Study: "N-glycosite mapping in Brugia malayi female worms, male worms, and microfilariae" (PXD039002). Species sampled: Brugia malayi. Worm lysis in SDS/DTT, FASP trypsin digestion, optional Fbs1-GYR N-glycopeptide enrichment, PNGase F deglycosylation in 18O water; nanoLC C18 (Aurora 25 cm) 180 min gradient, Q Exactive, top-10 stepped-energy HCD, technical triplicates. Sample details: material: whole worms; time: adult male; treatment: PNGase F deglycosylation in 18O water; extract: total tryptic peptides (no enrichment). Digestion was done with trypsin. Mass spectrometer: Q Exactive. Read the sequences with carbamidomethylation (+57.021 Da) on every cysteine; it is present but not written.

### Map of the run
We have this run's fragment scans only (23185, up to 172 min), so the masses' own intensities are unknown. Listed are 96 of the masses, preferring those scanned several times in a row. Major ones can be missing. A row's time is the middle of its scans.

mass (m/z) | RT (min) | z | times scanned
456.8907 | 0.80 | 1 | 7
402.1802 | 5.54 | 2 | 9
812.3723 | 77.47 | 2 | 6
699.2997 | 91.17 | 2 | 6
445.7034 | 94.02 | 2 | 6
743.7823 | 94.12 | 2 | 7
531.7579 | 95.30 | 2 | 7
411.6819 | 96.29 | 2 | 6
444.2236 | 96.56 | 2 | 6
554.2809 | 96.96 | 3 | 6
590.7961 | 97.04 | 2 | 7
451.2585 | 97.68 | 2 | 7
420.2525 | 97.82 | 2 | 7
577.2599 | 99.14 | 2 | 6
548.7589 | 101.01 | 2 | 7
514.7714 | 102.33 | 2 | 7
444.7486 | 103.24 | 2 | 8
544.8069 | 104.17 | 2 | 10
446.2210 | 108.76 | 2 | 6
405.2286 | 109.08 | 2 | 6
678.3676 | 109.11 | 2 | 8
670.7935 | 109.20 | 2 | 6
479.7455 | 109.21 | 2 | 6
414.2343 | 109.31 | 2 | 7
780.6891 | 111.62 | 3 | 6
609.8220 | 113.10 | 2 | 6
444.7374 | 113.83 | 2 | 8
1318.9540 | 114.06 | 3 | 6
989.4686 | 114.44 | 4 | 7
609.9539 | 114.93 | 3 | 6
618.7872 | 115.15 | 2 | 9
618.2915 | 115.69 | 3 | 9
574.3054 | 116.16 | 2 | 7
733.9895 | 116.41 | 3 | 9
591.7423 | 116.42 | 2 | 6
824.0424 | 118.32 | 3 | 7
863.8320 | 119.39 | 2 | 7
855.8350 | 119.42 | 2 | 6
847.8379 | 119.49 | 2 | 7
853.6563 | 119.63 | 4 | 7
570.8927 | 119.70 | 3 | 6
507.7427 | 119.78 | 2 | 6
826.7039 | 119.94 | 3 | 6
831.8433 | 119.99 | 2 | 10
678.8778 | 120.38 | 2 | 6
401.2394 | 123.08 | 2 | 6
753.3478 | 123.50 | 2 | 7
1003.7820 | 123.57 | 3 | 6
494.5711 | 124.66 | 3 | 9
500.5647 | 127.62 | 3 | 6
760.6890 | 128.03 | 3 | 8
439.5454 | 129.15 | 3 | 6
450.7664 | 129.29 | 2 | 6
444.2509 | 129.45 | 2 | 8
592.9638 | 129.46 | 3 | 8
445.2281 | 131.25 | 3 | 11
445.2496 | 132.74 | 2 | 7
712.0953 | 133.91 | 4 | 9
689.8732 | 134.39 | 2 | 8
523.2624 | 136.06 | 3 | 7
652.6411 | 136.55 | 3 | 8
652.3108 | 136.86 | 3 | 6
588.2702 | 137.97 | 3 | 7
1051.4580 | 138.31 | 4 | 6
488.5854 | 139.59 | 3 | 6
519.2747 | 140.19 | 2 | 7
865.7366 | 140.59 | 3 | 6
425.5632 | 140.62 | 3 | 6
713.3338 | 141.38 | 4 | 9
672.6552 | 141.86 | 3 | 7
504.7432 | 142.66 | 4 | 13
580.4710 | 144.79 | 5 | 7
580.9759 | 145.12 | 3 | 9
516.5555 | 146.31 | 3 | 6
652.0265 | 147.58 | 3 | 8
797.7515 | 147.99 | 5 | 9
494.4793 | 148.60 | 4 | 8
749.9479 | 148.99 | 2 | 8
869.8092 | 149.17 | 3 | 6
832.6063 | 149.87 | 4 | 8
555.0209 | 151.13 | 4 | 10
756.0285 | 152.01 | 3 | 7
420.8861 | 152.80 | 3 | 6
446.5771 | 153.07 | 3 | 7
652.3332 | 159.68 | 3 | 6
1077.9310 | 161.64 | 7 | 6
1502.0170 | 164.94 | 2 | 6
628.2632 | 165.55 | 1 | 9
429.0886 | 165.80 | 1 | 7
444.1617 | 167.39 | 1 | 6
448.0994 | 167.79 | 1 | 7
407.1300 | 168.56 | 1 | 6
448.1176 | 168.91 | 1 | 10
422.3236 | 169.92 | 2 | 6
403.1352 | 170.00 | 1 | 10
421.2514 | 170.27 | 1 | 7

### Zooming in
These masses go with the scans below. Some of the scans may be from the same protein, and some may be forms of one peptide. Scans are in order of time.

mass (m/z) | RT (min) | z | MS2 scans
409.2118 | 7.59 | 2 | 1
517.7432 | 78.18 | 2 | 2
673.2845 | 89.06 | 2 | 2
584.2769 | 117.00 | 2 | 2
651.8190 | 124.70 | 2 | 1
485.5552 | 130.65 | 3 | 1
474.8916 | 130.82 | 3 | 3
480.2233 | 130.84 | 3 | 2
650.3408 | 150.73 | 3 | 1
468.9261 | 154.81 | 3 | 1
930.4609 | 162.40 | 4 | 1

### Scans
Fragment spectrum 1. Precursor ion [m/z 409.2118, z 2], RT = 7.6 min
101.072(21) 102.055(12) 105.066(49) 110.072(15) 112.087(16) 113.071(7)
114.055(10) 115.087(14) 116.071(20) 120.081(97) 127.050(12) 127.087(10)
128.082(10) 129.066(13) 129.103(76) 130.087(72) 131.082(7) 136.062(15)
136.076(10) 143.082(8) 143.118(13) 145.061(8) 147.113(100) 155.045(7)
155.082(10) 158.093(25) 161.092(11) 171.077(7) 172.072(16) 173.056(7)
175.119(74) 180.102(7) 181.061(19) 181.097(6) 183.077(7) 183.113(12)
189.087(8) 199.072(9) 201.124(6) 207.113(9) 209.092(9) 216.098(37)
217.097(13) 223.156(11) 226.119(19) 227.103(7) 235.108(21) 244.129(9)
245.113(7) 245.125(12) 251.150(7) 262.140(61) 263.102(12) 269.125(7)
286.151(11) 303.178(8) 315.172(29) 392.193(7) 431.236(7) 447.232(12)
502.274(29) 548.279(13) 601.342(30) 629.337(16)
Proposed sequence: TSPQTQR (confidence 0.85)
From: Eukaryotic translation initiation factor 6 (bma-eif-6, A0A0J9Y5A4)
Ions assigned: imm(Q) = 101.072, imm(R-NH3) = 112.087, y(1)-NH3+ = 158.093, a(2)+ = 161.092, b(2)-H2O+ = 171.077, y(1)+ = 175.119, b(2)+ = 189.087, y(2)-NH3+ = 286.151, y(2)+ = 303.178, y(5)++ = 315.172, y(5)+ = 629.337

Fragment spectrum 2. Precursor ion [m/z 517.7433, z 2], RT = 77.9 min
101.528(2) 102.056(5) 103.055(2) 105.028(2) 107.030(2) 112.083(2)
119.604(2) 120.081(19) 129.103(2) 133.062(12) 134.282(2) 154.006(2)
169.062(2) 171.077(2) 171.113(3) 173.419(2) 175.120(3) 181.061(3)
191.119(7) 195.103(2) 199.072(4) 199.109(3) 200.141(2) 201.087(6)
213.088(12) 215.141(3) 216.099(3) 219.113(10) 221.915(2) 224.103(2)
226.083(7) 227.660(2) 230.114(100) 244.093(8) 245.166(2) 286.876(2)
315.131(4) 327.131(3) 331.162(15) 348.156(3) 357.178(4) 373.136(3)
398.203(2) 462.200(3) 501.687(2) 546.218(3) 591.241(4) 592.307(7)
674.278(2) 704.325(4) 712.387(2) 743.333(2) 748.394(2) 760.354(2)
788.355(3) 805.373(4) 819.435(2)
Proposed sequence: FAENEITPN (confidence 0.99)
From: Bm7021 (Bm7021, A0A0K0JQL3)
Ions assigned: imm(E) = 102.056, imm(F) = 120.081, y(1)+ = 133.062, internal TP-CO = 171.113, a(2)+ = 191.119, internal TP = 199.109, internal AE = 201.087, y(2)-NH3+ = 213.088, internal IT = 215.141, internal EN-CO = 216.099, b(2)+ = 219.113, internal EN-H2O = 226.083, y(2)+ = 230.114, internal EN = 244.093, internal AEN = 315.131, y(3)+ = 331.162, b(3)+ = 348.156, internal NEI = 357.178, internal ENE = 373.136, b(4)+ = 462.200, b(5)+ = 591.241, b(6)+ = 704.325, b(7)-NH3+ = 788.355, b(7)+ = 805.373

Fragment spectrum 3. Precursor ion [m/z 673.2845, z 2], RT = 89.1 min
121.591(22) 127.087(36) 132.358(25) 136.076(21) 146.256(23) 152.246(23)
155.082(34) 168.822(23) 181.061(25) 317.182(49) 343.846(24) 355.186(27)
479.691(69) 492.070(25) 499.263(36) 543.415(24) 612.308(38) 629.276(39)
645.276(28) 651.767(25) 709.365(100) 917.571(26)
Proposed sequence: unidentified

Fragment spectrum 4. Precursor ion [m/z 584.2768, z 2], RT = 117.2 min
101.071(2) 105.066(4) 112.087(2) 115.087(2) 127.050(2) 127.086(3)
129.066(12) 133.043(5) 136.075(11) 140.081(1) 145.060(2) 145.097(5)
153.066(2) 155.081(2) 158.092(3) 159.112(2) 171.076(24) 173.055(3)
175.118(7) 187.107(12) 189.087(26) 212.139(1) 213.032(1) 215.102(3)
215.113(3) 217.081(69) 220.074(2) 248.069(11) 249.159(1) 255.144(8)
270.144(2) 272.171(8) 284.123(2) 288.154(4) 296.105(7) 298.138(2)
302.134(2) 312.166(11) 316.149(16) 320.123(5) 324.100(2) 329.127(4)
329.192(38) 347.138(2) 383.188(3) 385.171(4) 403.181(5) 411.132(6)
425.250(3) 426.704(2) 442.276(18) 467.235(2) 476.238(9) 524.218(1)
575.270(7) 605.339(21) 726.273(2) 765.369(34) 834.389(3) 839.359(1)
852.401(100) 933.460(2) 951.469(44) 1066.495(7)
Proposed sequence: TDVSCYLGPR (confidence 0.99)
From: Bm12715 (Bm12715, A0A1I9GBR3)
Ions assigned: imm(R-NH3) = 112.087, internal GP-CO = 127.086, imm(C(cam)) = 133.043, imm(Y) = 136.075, internal GP = 155.081, y(1)-NH3+ = 158.092, internal VS-CO = 159.112, y(1)+ = 175.118, internal VS = 187.107, a(2)+ = 189.087, internal DV = 215.102, b(2)+ = 217.081, internal SC-CO = 220.074, internal SC = 248.069, y(2)-NH3+ = 255.144, y(2)+ = 272.171, internal DVS-H2O = 284.123, a(3)+ = 288.154, internal CY-CO = 296.105, b(3)-H2O+ = 298.138, internal DVS = 302.134, y(3)-NH3+ = 312.166, b(3)+ = 316.149, internal CY = 324.100, internal VSC-H2O = 329.127, y(3)+ = 329.192, internal VSC = 347.138, y(6)++ = 383.188, b(4)-H2O+ = 385.171, b(4)+ = 403.181, internal SCY = 411.132, y(4)-NH3+ = 425.250, y(7)++ = 426.704, y(4)+ = 442.276, y(8)-H2O++ = 467.235, y(8)++ = 476.238, internal SCYL = 524.218, prec-H2O++ = 575.270, y(5)+ = 605.339, b(6)+ = 726.273, y(6)+ = 765.369, y(7)-H2O+ = 834.389, b(7)+ = 839.359, y(7)+ = 852.401, y(8)-H2O+ = 933.460, y(8)+ = 951.469, y(9)+ = 1066.495

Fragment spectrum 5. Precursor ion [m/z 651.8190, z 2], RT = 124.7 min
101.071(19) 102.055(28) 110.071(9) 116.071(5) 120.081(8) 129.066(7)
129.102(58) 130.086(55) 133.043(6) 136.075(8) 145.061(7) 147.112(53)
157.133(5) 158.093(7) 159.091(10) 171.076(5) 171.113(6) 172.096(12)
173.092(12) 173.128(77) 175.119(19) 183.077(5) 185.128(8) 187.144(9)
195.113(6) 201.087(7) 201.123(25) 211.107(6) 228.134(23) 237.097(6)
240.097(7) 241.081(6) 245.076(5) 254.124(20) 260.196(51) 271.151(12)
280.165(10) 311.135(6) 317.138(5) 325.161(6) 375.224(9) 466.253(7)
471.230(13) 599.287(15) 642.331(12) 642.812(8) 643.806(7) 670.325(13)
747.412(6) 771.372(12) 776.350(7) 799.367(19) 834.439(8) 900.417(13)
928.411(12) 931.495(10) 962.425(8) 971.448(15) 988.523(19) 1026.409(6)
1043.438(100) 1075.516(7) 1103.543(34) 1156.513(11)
Proposed sequence: NRAEQAEEDLK (confidence 0.99)
From: Bm4654, isoform b (Bm8362, A0A4E9F9L7)
Ions assigned: imm(Q) = 101.071, imm(E) = 102.055, y(1)-H2O+ = 129.102, y(1)-NH3+ = 130.086, y(1)+ = 147.112, internal AE-CO = 173.092, internal AE-H2O = 183.077, internal AE = 201.087, internal ED = 245.076, b(2)-NH3+ = 254.124, y(2)+ = 260.196, b(2)+ = 271.151, b(3)-NH3+ = 325.161, y(3)+ = 375.224, b(4)+ = 471.230, b(5)+ = 599.287, a(6)+ = 642.331, prec-H2O++ = 642.812, b(6)+ = 670.325, a(7)+ = 771.372, b(7)+ = 799.367, a(8)+ = 900.417, b(8)+ = 928.411, b(9)-NH3+ = 1026.409, b(9)+ = 1043.438, b(10)+ = 1156.513

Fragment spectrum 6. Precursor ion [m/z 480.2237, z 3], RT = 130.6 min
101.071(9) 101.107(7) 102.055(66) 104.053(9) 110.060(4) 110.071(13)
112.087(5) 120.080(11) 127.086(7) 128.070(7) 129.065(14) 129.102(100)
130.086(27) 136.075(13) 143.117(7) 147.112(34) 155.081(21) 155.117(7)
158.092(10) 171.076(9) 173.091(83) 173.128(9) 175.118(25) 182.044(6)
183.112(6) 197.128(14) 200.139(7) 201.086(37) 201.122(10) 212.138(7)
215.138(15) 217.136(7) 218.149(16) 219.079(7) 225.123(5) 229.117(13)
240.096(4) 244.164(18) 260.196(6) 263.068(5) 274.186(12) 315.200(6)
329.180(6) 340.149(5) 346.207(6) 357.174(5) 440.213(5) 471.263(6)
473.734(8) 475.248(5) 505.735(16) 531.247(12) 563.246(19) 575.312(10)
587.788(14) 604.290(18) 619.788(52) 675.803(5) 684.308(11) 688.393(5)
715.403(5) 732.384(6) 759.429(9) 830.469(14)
Proposed sequence: AEIDMM[Oxidation]KEEQAK (confidence 0.90) or AEIDM[Oxidation]MKEEQAK (confidence 0.10)
From: Bm4654, isoform b (Bm8362, A0A4E9F9L7)
Ions assigned, taking the likeliest candidate: imm(Q) = 101.071, imm(K) = 101.107, imm(E) = 102.055, imm(M) = 104.053, y(1)-H2O+ = 129.102, y(1)-NH3+ = 130.086, y(1)+ = 147.112, a(2)+ = 173.091, y(2)-H2O+ = 200.139, b(2)+ = 201.086, y(2)-NH3+ = 201.122, y(2)+ = 218.149, y(3)-NH3+ = 329.180, y(3)+ = 346.207, y(7)++ = 440.213, y(8)-CH4SO++ = 473.734, y(4)+ = 475.248, y(8)++ = 505.735, y(9)-CH4SO++ = 531.247, y(9)++ = 563.246, y(10)-CH4SO++ = 587.788, y(5)+ = 604.290, y(10)++ = 619.788, y(11)++ = 684.308, y(6)+ = 732.384

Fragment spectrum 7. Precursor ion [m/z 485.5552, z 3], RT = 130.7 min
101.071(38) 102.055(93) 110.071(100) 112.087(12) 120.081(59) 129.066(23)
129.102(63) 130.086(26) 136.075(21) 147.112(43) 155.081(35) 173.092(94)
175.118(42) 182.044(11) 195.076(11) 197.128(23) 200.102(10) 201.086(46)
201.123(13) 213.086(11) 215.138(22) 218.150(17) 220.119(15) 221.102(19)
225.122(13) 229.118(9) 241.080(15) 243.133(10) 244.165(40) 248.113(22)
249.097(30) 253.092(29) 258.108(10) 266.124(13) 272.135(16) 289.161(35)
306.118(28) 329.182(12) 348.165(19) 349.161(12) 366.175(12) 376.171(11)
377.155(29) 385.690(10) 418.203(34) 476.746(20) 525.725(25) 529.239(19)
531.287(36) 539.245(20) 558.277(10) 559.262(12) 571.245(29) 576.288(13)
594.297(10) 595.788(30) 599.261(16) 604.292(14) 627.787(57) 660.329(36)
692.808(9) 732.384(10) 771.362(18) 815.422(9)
Relative to scan 6, this peptide measures about 15.99 Da heavier. The peaks in common include that scan's b(2)+, y(1)+, y(2)+, y(5)+ and y(6)+. Shifted by that mass, divided by the ion's charge: that scan's y(9)++ to 571.245, y(10)++ to 627.787.
Proposed sequence: AEIDM[Oxidation]M[Oxidation]KEEQAK (confidence 0.99)
From: Bm4654, isoform b (Bm8362, A0A4E9F9L7)
Ions assigned: imm(Q) = 101.071, imm(E) = 102.055, y(1)-H2O+ = 129.102, y(1)-NH3+ = 130.086, y(1)+ = 147.112, a(2)+ = 173.092, b(2)+ = 201.086, y(2)-NH3+ = 201.123, y(2)+ = 218.150, y(3)-NH3+ = 329.182, y(9)-CH4SO++ = 539.245, y(9)++ = 571.245, y(10)-CH4SO++ = 595.788, y(5)+ = 604.292, y(10)++ = 627.787, y(6)+ = 732.384, y(7)-CH4SO+ = 815.422
Probably co-isolated: QHGALSAQELENR/3 at m/z 484.91, with y(1)+ = 175.118, b(2)+ = 266.124, y(2)+ = 289.161, y(3)+ = 418.203, y(4)+ = 531.287, b(6)+ = 594.297, y(5)+ = 660.329

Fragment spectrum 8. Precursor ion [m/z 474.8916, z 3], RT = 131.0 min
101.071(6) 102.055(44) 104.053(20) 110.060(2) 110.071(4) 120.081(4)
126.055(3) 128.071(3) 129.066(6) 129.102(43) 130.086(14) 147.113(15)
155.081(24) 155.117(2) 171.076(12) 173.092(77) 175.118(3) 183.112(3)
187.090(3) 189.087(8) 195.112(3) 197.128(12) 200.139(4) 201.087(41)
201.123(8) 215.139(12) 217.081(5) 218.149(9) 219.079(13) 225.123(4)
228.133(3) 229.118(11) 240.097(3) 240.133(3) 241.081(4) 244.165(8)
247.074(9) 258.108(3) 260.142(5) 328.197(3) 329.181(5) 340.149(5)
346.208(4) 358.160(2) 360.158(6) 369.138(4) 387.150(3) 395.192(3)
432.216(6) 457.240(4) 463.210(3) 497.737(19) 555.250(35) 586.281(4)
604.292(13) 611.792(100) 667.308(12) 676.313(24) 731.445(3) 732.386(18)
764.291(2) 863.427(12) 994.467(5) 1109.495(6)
Compared with scan 6, this peptide measures about 16.00 Da lighter. The peaks in common include that scan's b(2)+, y(1)+, y(2)+, y(3)+, y(5)+ and y(6)+. Shifted by that mass, divided by the ion's charge: that scan's y(7)++ to 432.216, y(8)++ to 497.737, y(9)++ to 555.250, y(10)++ to 611.792, y(11)++ to 676.313.
Proposed sequence: AEIDMMKEEQAK (confidence 0.99)
From: Bm4654, isoform b (Bm8362, A0A4E9F9L7)
Ions assigned: imm(Q) = 101.071, imm(E) = 102.055, imm(M) = 104.053, y(1)-H2O+ = 129.102, y(1)-NH3+ = 130.086, y(1)+ = 147.113, a(2)+ = 173.092, y(2)-H2O+ = 200.139, b(2)+ = 201.087, y(2)-NH3+ = 201.123, y(2)+ = 218.149, internal DM-CO = 219.079, internal ID = 229.118, internal EQ-H2O = 240.097, internal DM = 247.074, internal EQ = 258.108, internal MK = 260.142, y(3)-H2O+ = 328.197, y(3)-NH3+ = 329.181, internal EID-H2O = 340.149, y(3)+ = 346.208, internal EID = 358.160, internal IDM = 360.158, internal EEQ-H2O = 369.138, internal EEQ = 387.150, y(7)++ = 432.216, y(4)-H2O+ = 457.240, y(8)++ = 497.737, y(9)++ = 555.250, y(5)-H2O+ = 586.281, y(5)+ = 604.292, y(10)++ = 611.792, y(11)-H2O++ = 667.308, y(11)++ = 676.313, y(6)+ = 732.386, y(7)+ = 863.427, y(8)+ = 994.467, y(9)+ = 1109.495

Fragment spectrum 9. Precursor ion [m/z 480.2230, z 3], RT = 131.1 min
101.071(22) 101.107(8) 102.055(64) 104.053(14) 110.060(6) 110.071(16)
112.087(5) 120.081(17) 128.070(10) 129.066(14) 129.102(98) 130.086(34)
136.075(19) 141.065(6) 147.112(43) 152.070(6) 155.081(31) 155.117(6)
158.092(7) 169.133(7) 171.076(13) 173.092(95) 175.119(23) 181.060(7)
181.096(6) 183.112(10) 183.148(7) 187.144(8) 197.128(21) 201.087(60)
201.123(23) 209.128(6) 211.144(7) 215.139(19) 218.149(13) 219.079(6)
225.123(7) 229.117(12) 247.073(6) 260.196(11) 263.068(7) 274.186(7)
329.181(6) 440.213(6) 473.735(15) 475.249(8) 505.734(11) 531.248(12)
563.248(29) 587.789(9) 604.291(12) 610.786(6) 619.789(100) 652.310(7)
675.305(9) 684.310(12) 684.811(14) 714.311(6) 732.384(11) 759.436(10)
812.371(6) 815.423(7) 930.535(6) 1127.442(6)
Same precursor as scan 6. Shared peaks include that scan's y(4)+, y(5)+, y(6)+, y(7)++, y(8)++, y(9)++, y(10)++ and y(11)++.
Proposed sequence: AEIDMM[Oxidation]KEEQAK (confidence 0.90) or AEIDM[Oxidation]MKEEQAK (confidence 0.05)
From: Bm4654, isoform b (Bm8362, A0A4E9F9L7)
Ions assigned, taking the likeliest candidate: imm(Q) = 101.071, imm(K) = 101.107, imm(E) = 102.055, imm(M) = 104.053, y(1)-H2O+ = 129.102, y(1)-NH3+ = 130.086, y(1)+ = 147.112, a(2)+ = 173.092, b(2)+ = 201.087, y(2)-NH3+ = 201.123, y(2)+ = 218.149, internal DM-CO = 219.079, internal ID = 229.117, internal DM = 247.073, y(3)-NH3+ = 329.181, y(7)++ = 440.213, y(8)-CH4SO++ = 473.735, y(4)+ = 475.249, y(8)++ = 505.734, y(9)-CH4SO++ = 531.248, y(9)++ = 563.248, y(10)-CH4SO++ = 587.789, y(5)+ = 604.291, y(10)-H2O++ = 610.786, y(10)++ = 619.789, y(11)-CH4SO++ = 652.310, y(11)-H2O++ = 675.305, y(11)++ = 684.310, y(11)++ isotope = 684.811, y(6)+ = 732.384, y(7)-CH4SO+ = 815.423

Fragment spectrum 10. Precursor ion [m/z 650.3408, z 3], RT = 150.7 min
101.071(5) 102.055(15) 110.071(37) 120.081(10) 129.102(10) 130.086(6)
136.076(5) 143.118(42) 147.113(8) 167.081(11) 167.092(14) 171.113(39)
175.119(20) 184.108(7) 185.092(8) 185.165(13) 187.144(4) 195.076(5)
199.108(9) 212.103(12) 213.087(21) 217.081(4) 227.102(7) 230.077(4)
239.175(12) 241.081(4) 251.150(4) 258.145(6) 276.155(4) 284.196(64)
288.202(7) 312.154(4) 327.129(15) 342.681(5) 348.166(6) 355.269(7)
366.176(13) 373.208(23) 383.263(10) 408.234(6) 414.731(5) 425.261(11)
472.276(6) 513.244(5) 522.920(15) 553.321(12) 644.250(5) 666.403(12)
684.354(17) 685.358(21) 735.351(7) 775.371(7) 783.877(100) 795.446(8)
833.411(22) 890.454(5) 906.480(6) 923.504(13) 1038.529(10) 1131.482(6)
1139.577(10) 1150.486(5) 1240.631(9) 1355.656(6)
Proposed sequence: GLLVPNDTTDQELQHLR (confidence 0.99)
From: Eukaryotic translation initiation factor 6 (bma-eif-6, A0A0J9Y5A4)
Ions assigned: imm(Q) = 101.071, imm(E) = 102.055, imm(H) = 110.071, a(2)+ = 143.118, b(2)+ = 171.113, y(1)+ = 175.119, internal PN-CO = 184.108, internal PN = 212.103, internal DT = 217.081, internal ND = 230.077, internal HL = 251.150, b(3)+ = 284.196, y(2)+ = 288.202, internal PND = 327.129, a(4)+ = 355.269, b(4)+ = 383.263, y(3)-NH3+ = 408.234, y(3)+ = 425.261, y(4)+ = 553.321, internal PNDTTD = 644.250, y(5)+ = 666.403, y(12)++ = 735.351, y(13)-NH3++ = 775.371, y(13)++ = 783.877, y(6)+ = 795.446, y(14)++ = 833.411, y(7)-NH3+ = 906.480, y(7)+ = 923.504, y(8)+ = 1038.529, y(9)+ = 1139.577, y(10)+ = 1240.631, y(11)+ = 1355.656
Probably co-isolated: EVHFFEEETIPDVPEK/3 at m/z 648.98, with y(1)+ = 147.113, y(2)+ = 276.155, b(3)+ = 366.176, y(3)+ = 373.208, y(4)+ = 472.276, b(4)+ = 513.244, y(6)+ = 684.354

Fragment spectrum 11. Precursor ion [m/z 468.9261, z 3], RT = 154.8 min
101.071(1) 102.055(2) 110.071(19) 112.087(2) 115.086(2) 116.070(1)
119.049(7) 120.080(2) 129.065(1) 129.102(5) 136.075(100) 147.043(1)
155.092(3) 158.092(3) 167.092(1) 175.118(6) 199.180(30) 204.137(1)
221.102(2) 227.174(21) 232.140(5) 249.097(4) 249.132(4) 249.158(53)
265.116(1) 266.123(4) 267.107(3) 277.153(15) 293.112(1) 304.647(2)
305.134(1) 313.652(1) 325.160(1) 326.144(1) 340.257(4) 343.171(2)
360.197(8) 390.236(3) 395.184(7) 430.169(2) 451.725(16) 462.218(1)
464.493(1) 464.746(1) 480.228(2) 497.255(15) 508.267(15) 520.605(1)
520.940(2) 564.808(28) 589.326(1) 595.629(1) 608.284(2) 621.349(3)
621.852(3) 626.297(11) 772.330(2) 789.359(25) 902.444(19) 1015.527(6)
Proposed sequence: YIILLYEHQGR (confidence 0.99)
From: Bm7021 (Bm7021, A0A0K0JQL3)
Ions assigned: imm(Q) = 101.071, imm(E) = 102.055, imm(H) = 110.071, imm(R-NH3) = 112.087, imm(Y) = 136.075, y(1)-NH3+ = 158.092, y(1)+ = 175.118, internal II-CO = 199.180, internal II = 227.174, y(2)+ = 232.140, internal EH-H2O = 249.097, y(4)++ = 249.132, a(2)+ = 249.158, internal YE-CO = 265.116, internal HQ = 266.123, internal EH = 267.107, b(2)+ = 277.153, internal YE = 293.112, y(5)-H2O++ = 304.647, y(5)++ = 313.652, internal IIL = 340.257, y(3)-NH3+ = 343.171, y(3)+ = 360.197, b(3)+ = 390.236, y(6)++ = 395.184, internal YEH = 430.169, y(7)++ = 451.725, y(4)-NH3+ = 480.228, y(4)+ = 497.255, y(8)++ = 508.267, y(9)++ = 564.808, y(5)-H2O+ = 608.284, y(10)++ = 621.349, y(10)++ isotope = 621.852, y(5)+ = 626.297, y(6)-NH3+ = 772.330, y(6)+ = 789.359, y(7)+ = 902.444, y(8)+ = 1015.527

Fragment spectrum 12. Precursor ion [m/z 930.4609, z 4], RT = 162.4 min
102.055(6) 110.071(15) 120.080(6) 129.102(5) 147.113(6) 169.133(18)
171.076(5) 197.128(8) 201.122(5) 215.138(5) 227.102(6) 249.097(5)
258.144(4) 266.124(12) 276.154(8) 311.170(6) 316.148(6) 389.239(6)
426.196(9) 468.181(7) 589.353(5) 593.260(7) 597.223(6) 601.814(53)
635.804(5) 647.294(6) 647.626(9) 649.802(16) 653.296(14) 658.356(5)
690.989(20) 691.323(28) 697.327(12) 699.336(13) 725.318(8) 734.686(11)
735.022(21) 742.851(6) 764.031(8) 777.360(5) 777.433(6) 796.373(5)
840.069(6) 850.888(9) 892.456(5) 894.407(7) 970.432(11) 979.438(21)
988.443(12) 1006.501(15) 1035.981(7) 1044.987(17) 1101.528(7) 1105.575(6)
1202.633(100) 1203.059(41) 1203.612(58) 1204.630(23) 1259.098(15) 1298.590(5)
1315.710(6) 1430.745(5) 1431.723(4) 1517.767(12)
Proposed sequence: HQSDEKPESFIVSSESSTLISDIPVNDTSSLIEK (confidence 0.99)
From: Bm4637 (Bm4637, A0A1I9GC68)
Ions assigned: imm(E) = 102.055, imm(H) = 110.071, imm(F) = 120.080, y(1)-H2O+ = 129.102, y(1)+ = 147.113, internal PV-CO = 169.133, internal PV = 197.128, internal IS = 201.122, internal TL = 215.138, internal PE = 227.102, b(2)-NH3+ = 249.097, y(2)-H2O+ = 258.144, b(2)+ = 266.124, y(2)+ = 276.154, internal PVN = 311.170, internal ISD = 316.148, y(3)+ = 389.239, internal PVND = 426.196, b(4)+ = 468.181, y(5)+ = 589.353, b(10)++ = 593.260, b(5)+ = 597.223, y(11)++ = 601.814, b(11)++ = 649.802, y(12)++ = 658.356, a(6)+ = 697.327, b(12)++ = 699.336, b(6)+ = 725.318, b(20)+++ = 734.686, b(20)+++ isotope = 735.022, b(13)++ = 742.851, b(14)-H2O++ = 777.360, y(7)+ = 777.433, b(15)++ = 850.888, y(8)+ = 892.456, b(16)++ = 894.407, b(18)-H2O++ = 979.438, b(18)++ = 988.443, y(9)+ = 1006.501, b(19)-H2O++ = 1035.981, b(19)++ = 1044.987, b(20)++ = 1101.528, y(10)+ = 1105.575, b(23)++ = 1259.098, b(11)+ = 1298.590, y(12)+ = 1315.710, y(14)+ = 1517.767

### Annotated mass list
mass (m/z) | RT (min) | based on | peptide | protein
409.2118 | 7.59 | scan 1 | TSPQTQR | bma-eif-6
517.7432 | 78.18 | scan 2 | FAENEITPN | Bm7021 (A0A0K0JQL3)
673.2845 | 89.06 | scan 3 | unassigned | -
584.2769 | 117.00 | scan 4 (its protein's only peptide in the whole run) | TDVSCYLGPR | Bm12715 (A0A1I9GBR3) (rests on one peptide)
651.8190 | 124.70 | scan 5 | NRAEQAEEDLK | Bm4654, isoform b (A0A4E9F9L7)
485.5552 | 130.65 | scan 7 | AEIDM[Oxidation]M[Oxidation]KEEQAK | Bm4654, isoform b (A0A4E9F9L7)
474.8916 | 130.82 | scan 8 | AEIDMMKEEQAK | Bm4654, isoform b (A0A4E9F9L7)
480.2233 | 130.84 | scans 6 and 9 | AEIDMM[Oxidation]KEEQAK (site uncertain) | Bm4654, isoform b (A0A4E9F9L7)
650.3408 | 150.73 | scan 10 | GLLVPNDTTDQELQHLR | bma-eif-6
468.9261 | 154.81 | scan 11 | YIILLYEHQGR | Bm7021 (A0A0K0JQL3)
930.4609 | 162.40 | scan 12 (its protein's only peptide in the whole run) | HQSDEKPESFIVSSESSTLISDIPVNDTSSLIEK | Bm4637 (A0A1I9GC68) (rests on one peptide)

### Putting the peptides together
- Scans 1 and 10: 2 peptides of Eukaryotic translation initiation factor 6 (bma-eif-6, A0A0J9Y5A4). These scans cover residues 69-85 and 165-171 of its 245 residues.
- Scans 2 and 11: 2 peptides of Bm7021 (Bm7021, A0A0K0JQL3). These scans cover residues 8-16 and 122-132 of its 171 residues.
- Scans 5, 6, 7, 8 and 9: 2 peptides of Bm4654, isoform b (Bm8362, A0A4E9F9L7). These scans cover residues 256-266 and 276-287 of its 522 residues.